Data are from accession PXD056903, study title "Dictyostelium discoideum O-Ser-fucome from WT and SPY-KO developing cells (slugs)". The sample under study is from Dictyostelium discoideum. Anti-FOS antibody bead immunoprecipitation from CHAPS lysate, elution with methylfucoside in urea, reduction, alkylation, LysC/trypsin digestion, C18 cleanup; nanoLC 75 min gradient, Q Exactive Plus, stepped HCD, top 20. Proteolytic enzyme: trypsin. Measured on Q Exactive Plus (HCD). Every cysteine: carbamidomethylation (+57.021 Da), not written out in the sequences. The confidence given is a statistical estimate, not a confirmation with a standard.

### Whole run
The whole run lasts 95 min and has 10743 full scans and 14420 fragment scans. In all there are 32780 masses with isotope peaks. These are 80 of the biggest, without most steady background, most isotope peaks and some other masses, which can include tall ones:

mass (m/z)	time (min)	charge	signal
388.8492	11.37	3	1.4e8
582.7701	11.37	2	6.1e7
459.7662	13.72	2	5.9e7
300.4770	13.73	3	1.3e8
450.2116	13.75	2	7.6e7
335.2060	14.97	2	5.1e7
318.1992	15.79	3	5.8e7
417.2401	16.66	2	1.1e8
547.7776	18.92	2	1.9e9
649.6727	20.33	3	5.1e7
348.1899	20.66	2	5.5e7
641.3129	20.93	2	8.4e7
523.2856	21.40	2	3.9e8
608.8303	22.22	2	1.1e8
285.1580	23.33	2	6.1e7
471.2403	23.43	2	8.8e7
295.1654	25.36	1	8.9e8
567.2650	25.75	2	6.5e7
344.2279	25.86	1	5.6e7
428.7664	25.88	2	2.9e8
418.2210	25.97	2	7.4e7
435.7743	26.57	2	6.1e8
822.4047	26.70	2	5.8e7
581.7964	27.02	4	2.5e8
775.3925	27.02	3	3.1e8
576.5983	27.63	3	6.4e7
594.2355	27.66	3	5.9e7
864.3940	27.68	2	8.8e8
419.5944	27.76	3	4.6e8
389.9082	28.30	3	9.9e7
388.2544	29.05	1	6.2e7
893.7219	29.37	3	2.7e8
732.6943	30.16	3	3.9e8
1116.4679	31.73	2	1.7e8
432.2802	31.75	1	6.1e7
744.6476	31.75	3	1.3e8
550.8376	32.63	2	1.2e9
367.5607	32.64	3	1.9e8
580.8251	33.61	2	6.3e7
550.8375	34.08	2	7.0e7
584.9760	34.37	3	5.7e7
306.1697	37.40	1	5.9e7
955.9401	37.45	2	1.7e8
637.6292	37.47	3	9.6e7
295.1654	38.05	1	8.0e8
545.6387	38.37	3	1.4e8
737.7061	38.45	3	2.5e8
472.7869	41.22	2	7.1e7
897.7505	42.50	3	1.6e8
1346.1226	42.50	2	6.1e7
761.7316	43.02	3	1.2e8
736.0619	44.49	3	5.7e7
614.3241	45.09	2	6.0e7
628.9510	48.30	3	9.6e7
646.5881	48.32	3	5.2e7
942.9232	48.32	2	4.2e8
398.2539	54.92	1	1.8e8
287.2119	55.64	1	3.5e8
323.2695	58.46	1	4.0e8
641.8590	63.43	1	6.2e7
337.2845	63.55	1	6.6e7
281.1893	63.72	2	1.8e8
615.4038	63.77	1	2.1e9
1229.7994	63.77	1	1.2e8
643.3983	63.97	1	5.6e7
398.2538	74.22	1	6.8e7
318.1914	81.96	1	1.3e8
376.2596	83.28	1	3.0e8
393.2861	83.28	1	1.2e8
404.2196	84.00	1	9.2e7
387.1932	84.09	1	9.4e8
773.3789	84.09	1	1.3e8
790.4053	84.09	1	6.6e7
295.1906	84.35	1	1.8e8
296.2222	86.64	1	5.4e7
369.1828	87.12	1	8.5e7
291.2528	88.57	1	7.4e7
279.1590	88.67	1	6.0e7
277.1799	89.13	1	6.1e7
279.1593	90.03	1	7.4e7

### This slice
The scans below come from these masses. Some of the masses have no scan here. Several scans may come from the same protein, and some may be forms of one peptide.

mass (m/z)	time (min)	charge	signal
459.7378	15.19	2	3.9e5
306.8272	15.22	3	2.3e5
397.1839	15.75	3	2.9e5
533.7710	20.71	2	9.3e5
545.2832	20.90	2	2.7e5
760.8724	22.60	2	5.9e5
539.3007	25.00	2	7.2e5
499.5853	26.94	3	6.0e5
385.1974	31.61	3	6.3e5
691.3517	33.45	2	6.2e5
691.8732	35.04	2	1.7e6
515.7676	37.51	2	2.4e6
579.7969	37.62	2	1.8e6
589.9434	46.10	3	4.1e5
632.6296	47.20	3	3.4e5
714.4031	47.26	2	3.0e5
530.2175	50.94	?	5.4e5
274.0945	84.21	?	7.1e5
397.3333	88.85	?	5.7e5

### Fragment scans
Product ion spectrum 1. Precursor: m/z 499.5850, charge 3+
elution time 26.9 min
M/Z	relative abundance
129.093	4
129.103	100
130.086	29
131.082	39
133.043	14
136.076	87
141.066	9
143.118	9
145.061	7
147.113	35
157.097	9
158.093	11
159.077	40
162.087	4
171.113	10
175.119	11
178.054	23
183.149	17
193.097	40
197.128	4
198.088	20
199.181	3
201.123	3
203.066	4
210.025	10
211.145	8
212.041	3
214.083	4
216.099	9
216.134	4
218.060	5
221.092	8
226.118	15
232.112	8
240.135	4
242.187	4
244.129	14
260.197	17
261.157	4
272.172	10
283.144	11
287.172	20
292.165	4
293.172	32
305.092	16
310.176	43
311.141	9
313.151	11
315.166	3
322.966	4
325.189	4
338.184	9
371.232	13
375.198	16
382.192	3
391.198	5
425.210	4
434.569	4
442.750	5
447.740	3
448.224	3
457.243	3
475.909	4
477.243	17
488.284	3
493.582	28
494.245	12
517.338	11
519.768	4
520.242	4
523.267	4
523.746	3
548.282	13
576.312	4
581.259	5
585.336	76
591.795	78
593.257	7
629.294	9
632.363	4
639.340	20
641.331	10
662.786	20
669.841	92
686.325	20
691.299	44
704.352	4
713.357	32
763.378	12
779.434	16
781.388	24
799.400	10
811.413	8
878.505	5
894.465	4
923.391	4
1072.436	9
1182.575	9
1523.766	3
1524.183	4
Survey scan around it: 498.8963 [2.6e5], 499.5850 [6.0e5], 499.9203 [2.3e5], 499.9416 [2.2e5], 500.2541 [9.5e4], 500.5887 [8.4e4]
Proposed peptide: ASGVSGCVFDKELK
Certainty: high, 99%
Close rivals: none found
Source protein: Uncharacterized protein (DDB_G0272586, Q556K5)
Peaks accounted for:
y1-H2O: 129.103
y1-NH3: 130.086
a2: 131.082
imm. C(cam): 133.043
b2-H2O: 141.066
y1: 147.113
b2: 159.077
b3-H2O: 198.088
b3: 216.099
int. SGV-H2O: 226.118
y2-H2O: 242.187
int. SGV: 244.129
y2: 260.197
a4: 287.172
int. SGC: 305.092
b4: 315.166
y3-H2O: 371.232
int. FDK: 391.198
y13^3: 475.909
p-H2O^3: 493.582
y4: 517.338
y8^2: 519.768
int. FDKE: 520.242
y9^2: 548.282
y10^2: 591.795
y5: 632.363
y11^2: 641.331
y12^2: 669.841
y13-H2O^2: 704.352
y13^2: 713.357
y6: 779.434
y7: 878.505
y10: 1182.575

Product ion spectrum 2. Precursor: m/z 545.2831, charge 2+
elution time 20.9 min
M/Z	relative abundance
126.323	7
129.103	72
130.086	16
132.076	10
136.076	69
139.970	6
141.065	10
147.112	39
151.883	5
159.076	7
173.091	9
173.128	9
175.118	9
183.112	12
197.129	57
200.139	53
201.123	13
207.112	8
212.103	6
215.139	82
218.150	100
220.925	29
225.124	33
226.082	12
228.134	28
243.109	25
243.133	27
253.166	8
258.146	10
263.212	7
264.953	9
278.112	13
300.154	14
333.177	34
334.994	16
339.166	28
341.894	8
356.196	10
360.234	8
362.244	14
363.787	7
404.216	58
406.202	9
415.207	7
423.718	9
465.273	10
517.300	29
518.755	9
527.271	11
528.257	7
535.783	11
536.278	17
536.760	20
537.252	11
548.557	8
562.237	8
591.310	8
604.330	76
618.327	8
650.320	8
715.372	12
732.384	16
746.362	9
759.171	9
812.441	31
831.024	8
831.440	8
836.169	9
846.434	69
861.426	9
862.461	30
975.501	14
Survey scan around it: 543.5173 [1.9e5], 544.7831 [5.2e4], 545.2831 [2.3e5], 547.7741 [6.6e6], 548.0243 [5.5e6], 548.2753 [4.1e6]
Proposed peptide: ELNQSLADAK picked at isotope +1
Certainty: high, 99%
Close rivals: none found
Source protein: Uncharacterized protein (DDB_G0291175, Q54F09)
Peaks accounted for:
y1-H2O: 129.103
y1-NH3: 130.086
y1: 147.112
y2-H2O: 200.139
y2-NH3: 201.123
a2: 215.139
y2: 218.150
b2-H2O: 225.124
int. LN: 228.134
int. NQ: 243.109
b2: 243.133
int. LAD: 300.154
y3: 333.177
b3-H2O: 339.166
y4: 404.216
y8-NH3^2: 415.207
y8^2: 423.718
y5: 517.300
p-H2O^2: 535.783
p-NH3^2: 536.278
y6: 604.330
y7-NH3: 715.372
y7: 732.384
y8: 846.434

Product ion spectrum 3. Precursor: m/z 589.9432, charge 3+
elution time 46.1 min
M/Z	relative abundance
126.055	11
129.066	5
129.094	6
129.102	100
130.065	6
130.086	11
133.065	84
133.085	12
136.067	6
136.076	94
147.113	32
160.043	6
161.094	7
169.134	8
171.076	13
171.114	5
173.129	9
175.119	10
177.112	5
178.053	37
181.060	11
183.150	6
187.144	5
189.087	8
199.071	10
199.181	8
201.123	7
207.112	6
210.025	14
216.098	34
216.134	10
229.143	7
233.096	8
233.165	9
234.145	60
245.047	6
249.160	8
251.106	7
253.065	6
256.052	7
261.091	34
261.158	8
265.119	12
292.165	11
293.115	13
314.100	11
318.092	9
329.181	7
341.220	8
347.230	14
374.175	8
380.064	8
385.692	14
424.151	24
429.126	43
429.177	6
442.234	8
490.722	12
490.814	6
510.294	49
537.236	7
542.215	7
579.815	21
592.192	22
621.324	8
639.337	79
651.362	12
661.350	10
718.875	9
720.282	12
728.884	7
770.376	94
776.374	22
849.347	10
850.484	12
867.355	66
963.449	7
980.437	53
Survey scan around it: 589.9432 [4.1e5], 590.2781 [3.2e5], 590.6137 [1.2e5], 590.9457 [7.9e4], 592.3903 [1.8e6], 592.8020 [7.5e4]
Proposed peptide: ESDDYKFLMEYISK
Certainty: high, 99%
Close rivals: none found
Source protein: Small ribosomal subunit protein eS12 (rps12, Q54PX9)
Peaks accounted for:
y1-H2O: 129.102
y1-NH3: 130.086
imm. Y: 136.076
y1: 147.113
int. IS-CO: 173.129
a2: 189.087
b2-H2O: 199.071
int. IS: 201.123
y2-H2O: 216.134
int. ME-CO: 233.096
int. FL-CO: 233.165
y2: 234.145
int. ME: 261.091
int. FL: 261.158
int. EY-CO: 265.119
int. YK: 292.165
int. EY: 293.115
b3-H2O: 314.100
int. SDD: 318.092
y3: 347.230
int. LME: 374.175
y6^2: 385.692
int. MEY: 424.151
b4-H2O: 429.126
y7^2: 442.234
b8-H2O^2: 490.722
y4: 510.294
int. LMEY: 537.236
y9^2: 579.815
b5-H2O: 592.192
y5-H2O: 621.324
y5: 639.337
y10^2: 661.350
b6-H2O: 720.282
y6: 770.376
y12^2: 776.374
b7-H2O: 867.355
b8-H2O: 980.437

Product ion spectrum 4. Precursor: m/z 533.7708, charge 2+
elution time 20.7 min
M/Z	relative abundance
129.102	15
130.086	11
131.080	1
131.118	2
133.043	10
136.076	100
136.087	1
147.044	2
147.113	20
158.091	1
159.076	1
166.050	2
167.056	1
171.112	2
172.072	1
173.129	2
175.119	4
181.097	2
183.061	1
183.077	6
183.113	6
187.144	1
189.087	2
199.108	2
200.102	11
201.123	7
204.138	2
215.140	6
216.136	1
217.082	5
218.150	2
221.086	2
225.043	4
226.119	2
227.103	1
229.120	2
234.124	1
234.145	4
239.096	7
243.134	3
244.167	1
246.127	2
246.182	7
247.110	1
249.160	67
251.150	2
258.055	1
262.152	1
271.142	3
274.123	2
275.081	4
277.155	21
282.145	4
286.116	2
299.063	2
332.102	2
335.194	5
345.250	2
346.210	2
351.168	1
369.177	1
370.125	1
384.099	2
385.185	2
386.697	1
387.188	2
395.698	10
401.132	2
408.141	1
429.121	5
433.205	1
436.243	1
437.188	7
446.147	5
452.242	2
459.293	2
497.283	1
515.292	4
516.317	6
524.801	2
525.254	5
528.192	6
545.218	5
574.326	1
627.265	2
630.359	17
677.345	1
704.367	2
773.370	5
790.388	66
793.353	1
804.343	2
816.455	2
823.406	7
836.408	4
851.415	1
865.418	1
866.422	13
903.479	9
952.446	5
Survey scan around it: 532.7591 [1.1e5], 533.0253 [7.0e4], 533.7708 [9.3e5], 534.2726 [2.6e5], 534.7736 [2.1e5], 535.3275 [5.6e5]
Proposed peptide: YLCNGNVVK
Certainty: high, 99%
Close rivals: none found
Source protein: Uncharacterized protein (DDB_G0272586, Q556K5)
Peaks accounted for:
y1-H2O: 129.102
y1-NH3: 130.086
imm. C(cam): 133.043
imm. Y: 136.076
y1: 147.113
int. NG: 172.072
int. LC-CO: 246.127
y2: 246.182
a2: 249.160
int. GNV: 271.142
int. LC: 274.123
int. CN: 275.081
b2: 277.155
int. NGN: 286.116
int. CNG: 332.102
y3: 345.250
int. NGNV: 385.185
y7-NH3^2: 387.188
y7^2: 395.698
b3: 437.188
int. CNGN: 446.147
y8^2: 452.242
y4: 459.293
y5: 516.317
p-NH3^2: 525.254
y6: 630.359
y7-NH3: 773.370
y7: 790.388
b7-NH3: 804.343
y8: 903.479

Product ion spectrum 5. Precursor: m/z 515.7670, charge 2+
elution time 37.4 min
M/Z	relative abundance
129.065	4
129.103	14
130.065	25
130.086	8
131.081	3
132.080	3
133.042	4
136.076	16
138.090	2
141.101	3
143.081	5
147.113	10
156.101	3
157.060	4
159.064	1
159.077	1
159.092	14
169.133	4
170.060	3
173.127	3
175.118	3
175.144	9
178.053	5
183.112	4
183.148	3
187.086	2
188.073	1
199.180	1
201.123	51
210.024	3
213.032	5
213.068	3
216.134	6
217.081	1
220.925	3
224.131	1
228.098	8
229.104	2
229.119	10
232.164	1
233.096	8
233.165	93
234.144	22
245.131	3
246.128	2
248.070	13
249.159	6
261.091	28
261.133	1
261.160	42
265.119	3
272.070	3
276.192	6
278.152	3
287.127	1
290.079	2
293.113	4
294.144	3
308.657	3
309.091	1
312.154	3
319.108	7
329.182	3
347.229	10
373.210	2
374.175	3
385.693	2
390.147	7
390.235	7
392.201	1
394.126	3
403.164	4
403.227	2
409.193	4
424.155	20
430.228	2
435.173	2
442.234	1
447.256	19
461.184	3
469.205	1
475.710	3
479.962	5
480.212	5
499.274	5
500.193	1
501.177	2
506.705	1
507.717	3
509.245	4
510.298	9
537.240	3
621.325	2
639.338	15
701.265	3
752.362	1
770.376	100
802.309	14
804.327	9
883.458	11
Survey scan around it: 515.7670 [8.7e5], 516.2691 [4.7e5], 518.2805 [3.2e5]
Compared with scan 3, this peptide measures about 737.29 Da lighter. The peaks in common include scan 3's y1, y2, y3, y4, y5, y6, y6^2 and y7^2.
Proposed peptide: FLMEYISK
Certainty: high, 99%
Close rivals: none found
Source protein: Small ribosomal subunit protein eS12 (rps12, Q54PX9)
Peaks accounted for:
y1-H2O: 129.103
y1-NH3: 130.086
imm. Y: 136.076
y1: 147.113
int. IS-CO: 173.127
int. IS-H2O: 183.112
int. IS: 201.123
y2-H2O: 216.134
int. ME-CO: 233.096
a2: 233.165
y2: 234.144
int. LM: 245.131
int. ME: 261.091
b2: 261.160
int. EY-CO: 265.119
int. EY: 293.113
y3: 347.229
int. LME: 374.175
y6^2: 385.693
b3: 392.201
int. MEY: 424.155
y7^2: 442.234
y4: 510.298
int. LMEY: 537.240
y5-H2O: 621.325
y5: 639.338
y6-H2O: 752.362
y6: 770.376
y7: 883.458

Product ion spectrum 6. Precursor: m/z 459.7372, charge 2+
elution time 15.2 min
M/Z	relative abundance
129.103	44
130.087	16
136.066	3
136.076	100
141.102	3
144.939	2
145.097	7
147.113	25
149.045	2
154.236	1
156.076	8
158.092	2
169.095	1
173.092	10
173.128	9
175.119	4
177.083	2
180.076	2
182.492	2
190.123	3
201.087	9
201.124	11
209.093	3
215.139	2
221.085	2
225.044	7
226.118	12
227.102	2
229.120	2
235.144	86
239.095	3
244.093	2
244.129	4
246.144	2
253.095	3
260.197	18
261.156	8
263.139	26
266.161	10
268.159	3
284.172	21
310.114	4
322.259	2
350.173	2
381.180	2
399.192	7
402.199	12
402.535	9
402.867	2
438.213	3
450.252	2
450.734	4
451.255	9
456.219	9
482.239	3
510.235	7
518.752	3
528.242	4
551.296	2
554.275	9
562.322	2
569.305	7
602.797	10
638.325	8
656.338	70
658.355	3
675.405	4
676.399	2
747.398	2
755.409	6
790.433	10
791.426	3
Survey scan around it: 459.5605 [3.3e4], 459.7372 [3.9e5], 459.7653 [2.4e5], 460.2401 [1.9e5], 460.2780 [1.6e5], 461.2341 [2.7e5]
Proposed peptide: YVSIGDHK
Certainty: high, 99%
Close rivals: none found
Source protein: Hisactophilin-2 (hatB, P42526)
Peaks accounted for:
y1-H2O: 129.103
y1-NH3: 130.087
imm. Y: 136.076
y1: 147.113
int. SI-CO: 173.128
int. SI: 201.124
a2: 235.144
int. DH: 253.095
b2: 263.139
y2-H2O: 266.161
y2: 284.172
int. GDH: 310.114
b3: 350.173
y4-H2O: 438.213
p-H2O^2: 450.734
y4: 456.219
y5-H2O: 551.296
y5: 569.305
y6-H2O: 638.325
y6: 656.338
y7: 755.409

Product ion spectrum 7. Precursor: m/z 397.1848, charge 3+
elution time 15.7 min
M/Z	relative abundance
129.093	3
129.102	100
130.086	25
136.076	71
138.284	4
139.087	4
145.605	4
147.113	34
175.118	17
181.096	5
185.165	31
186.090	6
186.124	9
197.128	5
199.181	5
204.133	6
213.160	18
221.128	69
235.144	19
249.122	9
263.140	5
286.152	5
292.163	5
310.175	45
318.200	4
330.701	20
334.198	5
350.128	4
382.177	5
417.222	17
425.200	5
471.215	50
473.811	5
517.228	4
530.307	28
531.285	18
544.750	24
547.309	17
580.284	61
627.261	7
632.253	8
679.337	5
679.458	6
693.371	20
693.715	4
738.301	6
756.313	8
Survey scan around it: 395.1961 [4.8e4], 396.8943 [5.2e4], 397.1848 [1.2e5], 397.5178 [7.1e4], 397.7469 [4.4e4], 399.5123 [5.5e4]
Proposed peptide: TFGKESDDYK
Certainty: fairly high, 95%
Close rivals: none found
Source protein: Small ribosomal subunit protein eS12 (rps12, Q54PX9)
Peaks accounted for:
y1-H2O: 129.102
y1-NH3: 130.086
imm. Y: 136.076
y1: 147.113
int. GK: 186.124
a2: 221.128
b2: 249.122
y2-H2O: 292.163
y2: 310.175
b4-NH3: 417.222
y3: 425.200
y8^2: 471.215
y9^2: 544.750
y5: 627.261
y6-H2O: 738.301
y6: 756.313

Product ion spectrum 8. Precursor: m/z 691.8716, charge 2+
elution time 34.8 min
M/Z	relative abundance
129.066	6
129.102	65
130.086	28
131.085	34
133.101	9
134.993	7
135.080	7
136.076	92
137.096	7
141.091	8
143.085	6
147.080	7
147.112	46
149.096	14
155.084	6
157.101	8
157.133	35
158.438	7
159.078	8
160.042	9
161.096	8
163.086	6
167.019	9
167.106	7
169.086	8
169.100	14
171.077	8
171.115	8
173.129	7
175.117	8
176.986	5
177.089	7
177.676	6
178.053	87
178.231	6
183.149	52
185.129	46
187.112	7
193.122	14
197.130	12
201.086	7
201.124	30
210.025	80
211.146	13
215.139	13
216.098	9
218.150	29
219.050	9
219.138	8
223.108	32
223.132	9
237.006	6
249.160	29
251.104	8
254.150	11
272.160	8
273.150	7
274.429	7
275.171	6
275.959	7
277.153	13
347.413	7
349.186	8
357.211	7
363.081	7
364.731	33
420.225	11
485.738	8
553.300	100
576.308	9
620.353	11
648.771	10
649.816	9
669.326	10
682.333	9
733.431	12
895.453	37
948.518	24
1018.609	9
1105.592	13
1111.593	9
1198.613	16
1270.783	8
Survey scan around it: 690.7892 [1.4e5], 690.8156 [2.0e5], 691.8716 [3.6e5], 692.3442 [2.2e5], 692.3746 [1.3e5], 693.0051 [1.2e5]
Proposed peptide: IASYSQLTVAMAK
Certainty: high, 99%
Close rivals: none found
Source protein: Probable enoyl-CoA hydratase, mitochondrial (echs1, Q1ZXF1)
Peaks accounted for:
y1-H2O: 129.102
y1-NH3: 130.086
imm. Y: 136.076
y1: 147.112
a2: 157.133
b2: 185.129
y2-NH3: 201.124
y2: 218.150
b3-H2O: 254.150
b3: 272.160
y3: 349.186
y4: 420.225
y6: 620.353
y7: 733.431
y9: 948.518
y10: 1111.593
y11: 1198.613

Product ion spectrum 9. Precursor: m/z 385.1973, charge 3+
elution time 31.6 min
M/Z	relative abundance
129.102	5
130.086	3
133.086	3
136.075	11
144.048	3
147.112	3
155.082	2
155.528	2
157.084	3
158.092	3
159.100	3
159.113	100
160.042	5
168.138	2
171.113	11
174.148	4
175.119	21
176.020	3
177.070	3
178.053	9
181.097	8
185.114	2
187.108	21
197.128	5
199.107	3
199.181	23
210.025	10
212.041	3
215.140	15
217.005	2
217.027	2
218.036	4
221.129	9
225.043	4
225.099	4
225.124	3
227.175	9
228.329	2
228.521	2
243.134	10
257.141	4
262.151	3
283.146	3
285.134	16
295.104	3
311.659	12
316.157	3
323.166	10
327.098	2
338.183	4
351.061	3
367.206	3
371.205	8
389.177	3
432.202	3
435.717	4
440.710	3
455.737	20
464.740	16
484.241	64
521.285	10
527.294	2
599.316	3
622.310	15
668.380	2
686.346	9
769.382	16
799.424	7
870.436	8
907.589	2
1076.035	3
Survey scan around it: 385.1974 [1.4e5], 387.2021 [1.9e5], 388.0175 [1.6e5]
Proposed peptide: SVPTFHFYR
Certainty: high, 99%
Close rivals: none found
Source protein: Thioredoxin-1 (trxA, P29445)
Peaks accounted for:
imm. Y: 136.075
y1-NH3: 158.092
a2: 159.113
int. PT-CO: 171.113
y1: 175.119
int. PT-H2O: 181.097
b2: 187.108
int. VP: 197.128
int. PT: 199.107
int. FH-CO: 257.141
int. FH: 285.134
y4^2: 311.659
y7^3: 323.166
y2: 338.183
int. FHF: 432.202
y6^2: 435.717
y7^2: 484.241
y4: 622.310
y5: 769.382

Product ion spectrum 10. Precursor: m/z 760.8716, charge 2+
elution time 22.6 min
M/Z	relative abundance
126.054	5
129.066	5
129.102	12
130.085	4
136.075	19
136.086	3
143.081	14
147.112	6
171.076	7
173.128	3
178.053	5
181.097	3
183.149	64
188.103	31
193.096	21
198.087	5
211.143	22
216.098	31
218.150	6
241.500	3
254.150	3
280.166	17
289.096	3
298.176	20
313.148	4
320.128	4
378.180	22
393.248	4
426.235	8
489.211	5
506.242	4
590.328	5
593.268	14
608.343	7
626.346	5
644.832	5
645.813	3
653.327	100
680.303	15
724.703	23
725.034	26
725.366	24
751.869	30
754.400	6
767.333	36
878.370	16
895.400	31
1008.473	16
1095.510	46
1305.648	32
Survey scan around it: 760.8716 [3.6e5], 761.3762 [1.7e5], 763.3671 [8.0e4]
Proposed peptide: NTPISIQSSSQCAK
Certainty: high, 99%
Close rivals: none found
Source protein: Uncharacterized protein (DDB_G0272586, Q556K5)
Peaks accounted for:
y1-H2O: 129.102
y1-NH3: 130.085
y1: 147.112
int. PI-CO: 183.149
a2: 188.103
b2-H2O: 198.087
int. PI: 211.143
b2: 216.098
y2: 218.150
int. PIS-H2O: 280.166
int. QC: 289.096
int. PIS: 298.176
b3: 313.148
y3: 378.180
b4: 426.235
y4-NH3: 489.211
y4: 506.242
y5: 593.268
b6-H2O: 608.343
b6: 626.346
y12^2: 653.327
y6: 680.303
p-H2O^2: 751.869
b7: 754.400
y7: 767.333
y8-NH3: 878.370
y8: 895.400
y9: 1008.473
y10: 1095.510
y12: 1305.648

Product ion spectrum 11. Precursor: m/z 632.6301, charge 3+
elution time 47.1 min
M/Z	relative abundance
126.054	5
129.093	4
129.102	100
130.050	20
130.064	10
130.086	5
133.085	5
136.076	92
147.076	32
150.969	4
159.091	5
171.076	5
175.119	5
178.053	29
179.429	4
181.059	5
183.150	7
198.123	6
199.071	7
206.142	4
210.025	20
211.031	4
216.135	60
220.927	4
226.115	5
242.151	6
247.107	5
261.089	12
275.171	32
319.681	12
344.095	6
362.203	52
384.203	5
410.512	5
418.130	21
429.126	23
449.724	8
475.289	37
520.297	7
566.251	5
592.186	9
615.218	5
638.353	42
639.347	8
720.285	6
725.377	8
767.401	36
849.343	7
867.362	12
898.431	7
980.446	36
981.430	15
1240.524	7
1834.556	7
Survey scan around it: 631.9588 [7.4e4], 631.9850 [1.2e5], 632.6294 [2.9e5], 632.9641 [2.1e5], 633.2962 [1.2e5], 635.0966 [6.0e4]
Relative to scan 3, the neutral mass is about 128.06 Da heavier. Shifted by that mass: scan 3's y1 to 275.171 (y2 here), y2 to 362.203 (y3 here), y3 to 475.289 (y4 here), y4 to 638.353 (y5 here), y5 to 767.401 (y6 here).
Proposed peptide: ESDDYKFLMEYISKQ
Certainty: high, 99%
Close rivals: none found
Source protein: Small ribosomal subunit protein eS12 (rps12, Q54PX9)
Peaks accounted for:
y1-NH3: 130.050
imm. Y: 136.076
y1: 147.076
int. SK-H2O: 198.123
b2-H2O: 199.071
int. SK: 216.135
int. ME: 261.089
y2: 275.171
y5^2: 319.681
y3: 362.203
y6^2: 384.203
b4-H2O: 429.126
y7^2: 449.724
y4: 475.289
int. KFLM: 520.297
b5-H2O: 592.186
y5: 638.353
b6-H2O: 720.285
y11^2: 725.377
y6: 767.401
b7-H2O: 867.362
y7: 898.431
b8-H2O: 980.446
b8-NH3: 981.430
b10-H2O: 1240.524

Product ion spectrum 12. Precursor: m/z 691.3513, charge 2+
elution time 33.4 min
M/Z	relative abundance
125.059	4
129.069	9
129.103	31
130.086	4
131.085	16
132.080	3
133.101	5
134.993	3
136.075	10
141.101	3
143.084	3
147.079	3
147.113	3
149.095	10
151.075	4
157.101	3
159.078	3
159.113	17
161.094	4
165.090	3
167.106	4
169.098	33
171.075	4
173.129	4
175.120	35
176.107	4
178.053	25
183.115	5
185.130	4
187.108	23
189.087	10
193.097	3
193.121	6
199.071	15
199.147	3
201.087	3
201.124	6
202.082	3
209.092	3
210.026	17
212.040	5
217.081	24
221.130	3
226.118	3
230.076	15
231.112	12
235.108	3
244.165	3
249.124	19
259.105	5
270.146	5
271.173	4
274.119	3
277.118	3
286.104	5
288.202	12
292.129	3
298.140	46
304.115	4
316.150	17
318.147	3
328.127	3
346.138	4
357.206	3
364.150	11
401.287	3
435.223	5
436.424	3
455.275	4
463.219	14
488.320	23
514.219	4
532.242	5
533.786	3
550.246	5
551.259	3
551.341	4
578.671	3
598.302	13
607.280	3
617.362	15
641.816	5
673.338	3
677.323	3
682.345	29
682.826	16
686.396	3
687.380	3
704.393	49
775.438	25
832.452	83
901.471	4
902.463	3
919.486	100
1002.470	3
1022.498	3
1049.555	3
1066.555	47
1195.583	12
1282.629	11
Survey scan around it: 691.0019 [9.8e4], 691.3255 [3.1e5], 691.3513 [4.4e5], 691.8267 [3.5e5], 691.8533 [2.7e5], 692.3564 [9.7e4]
Proposed peptide: VSEFSGASESILR
Certainty: high, 99%
Close rivals: none found
Source protein: Thioredoxin-1 (trxA, P29445)
Peaks accounted for:
int. AS: 159.078
a2: 159.113
b2-H2O: 169.098
int. SI-CO: 173.129
y1: 175.120
b2: 187.108
int. SE-CO: 189.087
int. SE-H2O: 199.071
int. SI: 201.124
int. SE: 217.081
int. FS: 235.108
int. EF-CO: 249.124
y2-NH3: 271.173
int. FSG-H2O: 274.119
int. EF: 277.118
int. SES-H2O: 286.104
y2: 288.202
int. FSG: 292.129
b3-H2O: 298.140
int. SES: 304.115
b3: 316.150
int. SEF-H2O: 346.138
int. SEF: 364.150
y3: 401.287
a4: 435.223
b4: 463.219
y4: 488.320
b5-H2O: 532.242
y10^2: 533.786
b5: 550.246
y11^2: 598.302
b6: 607.280
y5: 617.362
y12^2: 641.816
p-H2O^2: 682.345
y6: 704.393
y7: 775.438
y8: 832.452
y9-H2O: 901.471
y9-NH3: 902.463
y9: 919.486
y10: 1066.555
y11: 1195.583
y12: 1282.629

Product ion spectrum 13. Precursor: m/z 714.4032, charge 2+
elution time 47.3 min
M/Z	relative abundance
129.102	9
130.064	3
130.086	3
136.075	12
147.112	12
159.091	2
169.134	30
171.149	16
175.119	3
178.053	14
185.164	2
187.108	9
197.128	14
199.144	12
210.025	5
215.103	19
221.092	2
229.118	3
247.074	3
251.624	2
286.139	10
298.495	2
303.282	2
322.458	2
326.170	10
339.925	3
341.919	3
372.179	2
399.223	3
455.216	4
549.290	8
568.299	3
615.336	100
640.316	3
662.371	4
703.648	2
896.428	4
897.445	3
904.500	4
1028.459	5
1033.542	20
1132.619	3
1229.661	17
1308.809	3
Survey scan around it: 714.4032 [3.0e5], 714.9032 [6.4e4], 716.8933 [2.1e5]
Proposed peptide: VVPVEELLTEATK
Certainty: high, 99%
Close rivals: none found
Source protein: Probable enoyl-CoA hydratase, mitochondrial (echs1, Q1ZXF1)
Peaks accounted for:
y1-H2O: 129.102
y1-NH3: 130.086
y1: 147.112
int. VP-CO: 169.134
a2: 171.149
int. VP: 197.128
b2: 199.144
int. VE: 229.118
int. PVE: 326.170
int. EEL: 372.179
int. PVEE: 455.216
y5: 549.290
int. PVEEL: 568.299
y11^2: 615.336
y6: 662.371
y8: 904.500
y9: 1033.542
y10: 1132.619
y11: 1229.661

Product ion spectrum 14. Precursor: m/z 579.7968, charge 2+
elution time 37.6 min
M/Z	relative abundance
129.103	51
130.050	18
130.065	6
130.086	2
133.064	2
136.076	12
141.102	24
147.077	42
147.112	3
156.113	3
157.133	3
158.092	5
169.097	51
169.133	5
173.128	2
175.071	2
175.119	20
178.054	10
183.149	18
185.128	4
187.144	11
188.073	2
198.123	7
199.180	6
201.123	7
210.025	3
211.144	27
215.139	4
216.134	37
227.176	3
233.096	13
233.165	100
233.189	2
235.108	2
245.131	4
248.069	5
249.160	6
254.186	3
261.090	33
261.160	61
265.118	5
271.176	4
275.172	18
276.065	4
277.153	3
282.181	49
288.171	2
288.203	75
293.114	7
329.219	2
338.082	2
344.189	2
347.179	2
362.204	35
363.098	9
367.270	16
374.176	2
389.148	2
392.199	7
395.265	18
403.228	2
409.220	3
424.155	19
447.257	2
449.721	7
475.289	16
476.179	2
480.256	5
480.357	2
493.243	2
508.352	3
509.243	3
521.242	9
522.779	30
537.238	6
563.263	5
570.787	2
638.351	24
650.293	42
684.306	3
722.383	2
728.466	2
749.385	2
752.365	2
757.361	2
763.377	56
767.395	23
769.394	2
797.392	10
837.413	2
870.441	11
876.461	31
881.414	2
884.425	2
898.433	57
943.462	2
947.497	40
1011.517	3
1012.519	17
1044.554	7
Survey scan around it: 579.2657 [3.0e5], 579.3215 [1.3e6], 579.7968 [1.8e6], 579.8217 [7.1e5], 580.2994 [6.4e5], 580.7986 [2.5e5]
Compared with scan 5, the neutral mass is about 128.06 Da heavier. Recurring here: that scan's b2 and b3. Moved by the same mass: that scan's y1 to 275.172 (y2 here), y2 to 362.204 (y3 here), y3 to 475.289 (y4 here), y4 to 638.351 (y5 here), y5 to 767.395 (y6 here).
Proposed peptide: FLMEYISKQ
Certainty: high, 99%
Close rivals: none found
Source protein: Small ribosomal subunit protein eS12 (rps12, Q54PX9)
Peaks accounted for:
y1-NH3: 130.050
imm. Y: 136.076
y1: 147.077
a2: 233.165
b2: 261.160
y2: 275.172
int. ISK: 329.219
y3-H2O: 344.189
y3: 362.204
int. LME: 374.176
b3: 392.199
int. MEY: 424.155
y7^2: 449.721
y4: 475.289
b4: 521.242
int. LMEY: 537.238
p-H2O^2: 570.787
y5: 638.351
b5: 684.306
y6-H2O: 749.385
y6: 767.395
a6: 769.394
b6: 797.392
y7-NH3: 881.414
b7: 884.425
y7: 898.433
y8: 1011.517
b8: 1012.519
Another precursor seems to contribute: LPAIISCDLR, charge 2, m/z 579.32; its peaks: y1 175.119, b2 211.144, b3 282.181, y2 288.203, b4 395.265, y3 403.228, b5 508.352, y4 563.263, y5 650.293, y6 763.377, b8 870.441, y7 876.461, y8 947.497, y9 1044.554

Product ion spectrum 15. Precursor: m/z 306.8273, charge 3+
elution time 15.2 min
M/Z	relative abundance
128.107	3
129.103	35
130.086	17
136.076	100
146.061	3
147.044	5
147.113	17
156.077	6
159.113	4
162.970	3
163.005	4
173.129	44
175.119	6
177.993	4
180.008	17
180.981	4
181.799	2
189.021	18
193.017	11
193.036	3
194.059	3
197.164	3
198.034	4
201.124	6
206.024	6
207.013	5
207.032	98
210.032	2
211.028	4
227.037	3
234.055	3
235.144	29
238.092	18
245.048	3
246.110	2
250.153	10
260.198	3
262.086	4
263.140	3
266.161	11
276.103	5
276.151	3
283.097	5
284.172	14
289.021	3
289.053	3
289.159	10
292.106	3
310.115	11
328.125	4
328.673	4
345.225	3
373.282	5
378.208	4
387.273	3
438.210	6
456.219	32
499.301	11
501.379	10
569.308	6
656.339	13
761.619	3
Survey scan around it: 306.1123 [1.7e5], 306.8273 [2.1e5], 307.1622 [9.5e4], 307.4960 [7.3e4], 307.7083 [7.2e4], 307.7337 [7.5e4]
Same neutral mass as scan 6, in a different charge state and at about the same time. Shared peaks include scan 6's b2, y1, y2, y4, y5 and y6.
Proposed peptide: YVSIGDHK
Certainty: high, 99%
Close rivals: none found
Source protein: Hisactophilin-2 (hatB, P42526)
Peaks accounted for:
y1-H2O: 129.103
y1-NH3: 130.086
imm. Y: 136.076
y1: 147.113
a2: 235.144
b2: 263.140
y2-H2O: 266.161
y5-H2O^2: 276.151
y2: 284.172
int. GDH: 310.115
y6^2: 328.673
y7^2: 378.208
y4-H2O: 438.210
y4: 456.219
y5: 569.308
y6: 656.339

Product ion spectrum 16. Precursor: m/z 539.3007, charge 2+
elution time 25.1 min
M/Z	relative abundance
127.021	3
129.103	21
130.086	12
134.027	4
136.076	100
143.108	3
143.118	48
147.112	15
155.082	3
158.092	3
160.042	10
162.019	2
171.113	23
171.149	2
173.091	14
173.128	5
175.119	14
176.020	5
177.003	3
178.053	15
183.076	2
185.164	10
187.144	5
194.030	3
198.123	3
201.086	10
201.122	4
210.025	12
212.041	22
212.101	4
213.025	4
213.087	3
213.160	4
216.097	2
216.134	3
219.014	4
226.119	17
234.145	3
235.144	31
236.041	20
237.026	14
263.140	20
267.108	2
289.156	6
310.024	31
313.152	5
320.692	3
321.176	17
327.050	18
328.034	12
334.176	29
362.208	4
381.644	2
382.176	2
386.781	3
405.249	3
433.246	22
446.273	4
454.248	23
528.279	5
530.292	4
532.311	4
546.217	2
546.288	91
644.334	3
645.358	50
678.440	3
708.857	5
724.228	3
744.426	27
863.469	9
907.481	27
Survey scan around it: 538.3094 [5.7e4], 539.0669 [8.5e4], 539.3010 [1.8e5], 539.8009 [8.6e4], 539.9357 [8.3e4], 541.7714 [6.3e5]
Proposed peptide: GIYVVPQSSK
Certainty: high, 99%
Close rivals: none found
Source protein: Uncharacterized protein (DDB_G0272586, Q556K5)
Peaks accounted for:
y1-H2O: 129.103
y1-NH3: 130.086
imm. Y: 136.076
a2: 143.118
y1: 147.112
b2: 171.113
int. PQ-CO: 198.123
int. QS: 216.097
y2-H2O: 216.134
int. PQ: 226.119
y2: 234.145
int. YV-CO: 235.144
int. YV: 263.140
int. PQS: 313.152
y3: 321.176
b3: 334.176
int. YVV: 362.208
a4: 405.249
b4: 433.246
y8^2: 454.248
y5-H2O: 528.279
p-H2O^2: 530.292
b5: 532.311
y5: 546.288
y6: 645.358
y7: 744.426
y8: 907.481

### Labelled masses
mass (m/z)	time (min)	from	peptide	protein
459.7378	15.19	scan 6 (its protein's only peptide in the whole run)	YVSIGDHK	hatB (rests on one peptide)
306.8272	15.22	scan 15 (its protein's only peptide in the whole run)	YVSIGDHK	hatB (rests on one peptide)
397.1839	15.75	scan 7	TFGKESDDYK	rps12
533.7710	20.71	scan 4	YLCNGNVVK	Uncharacterized protein (Q556K5)
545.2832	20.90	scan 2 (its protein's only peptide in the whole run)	ELNQSLADAK picked at isotope +1	Uncharacterized protein (Q54F09) (rests on one peptide)
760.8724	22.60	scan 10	NTPISIQSSSQCAK	Uncharacterized protein (Q556K5)
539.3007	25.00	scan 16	GIYVVPQSSK	Uncharacterized protein (Q556K5)
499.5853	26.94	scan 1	ASGVSGCVFDKELK	Uncharacterized protein (Q556K5)
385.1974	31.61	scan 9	SVPTFHFYR	trxA
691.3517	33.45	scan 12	VSEFSGASESILR	trxA
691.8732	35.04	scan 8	IASYSQLTVAMAK	echs1
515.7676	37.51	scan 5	FLMEYISK	rps12
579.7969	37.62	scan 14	FLMEYISKQ	rps12
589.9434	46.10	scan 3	ESDDYKFLMEYISK	rps12
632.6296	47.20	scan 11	ESDDYKFLMEYISKQ	rps12
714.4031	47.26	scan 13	VVPVEELLTEATK	echs1
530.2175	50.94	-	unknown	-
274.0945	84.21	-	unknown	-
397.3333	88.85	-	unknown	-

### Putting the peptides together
- Scans 1, 4, 10 and 16: 4 peptides of Uncharacterized protein (DDB_G0272586, Q556K5). These scans cover residues 39-62, 150-158 and 169-182 of its 284 residues.
- Scans 3, 5, 7, 11 and 14: 5 peptides of Small ribosomal subunit protein eS12 (rps12, Q54PX9). These scans cover residues 118-136 of its 136 residues.
- Scans 8 and 13: 2 peptides of Probable enoyl-CoA hydratase, mitochondrial (echs1, Q1ZXF1). These scans cover residues 199-211 and 216-228 of its 277 residues.
- Scans 9 and 12: 2 peptides of Thioredoxin-1 (trxA, P29445). These scans cover residues 73-81 and 86-98 of its 105 residues.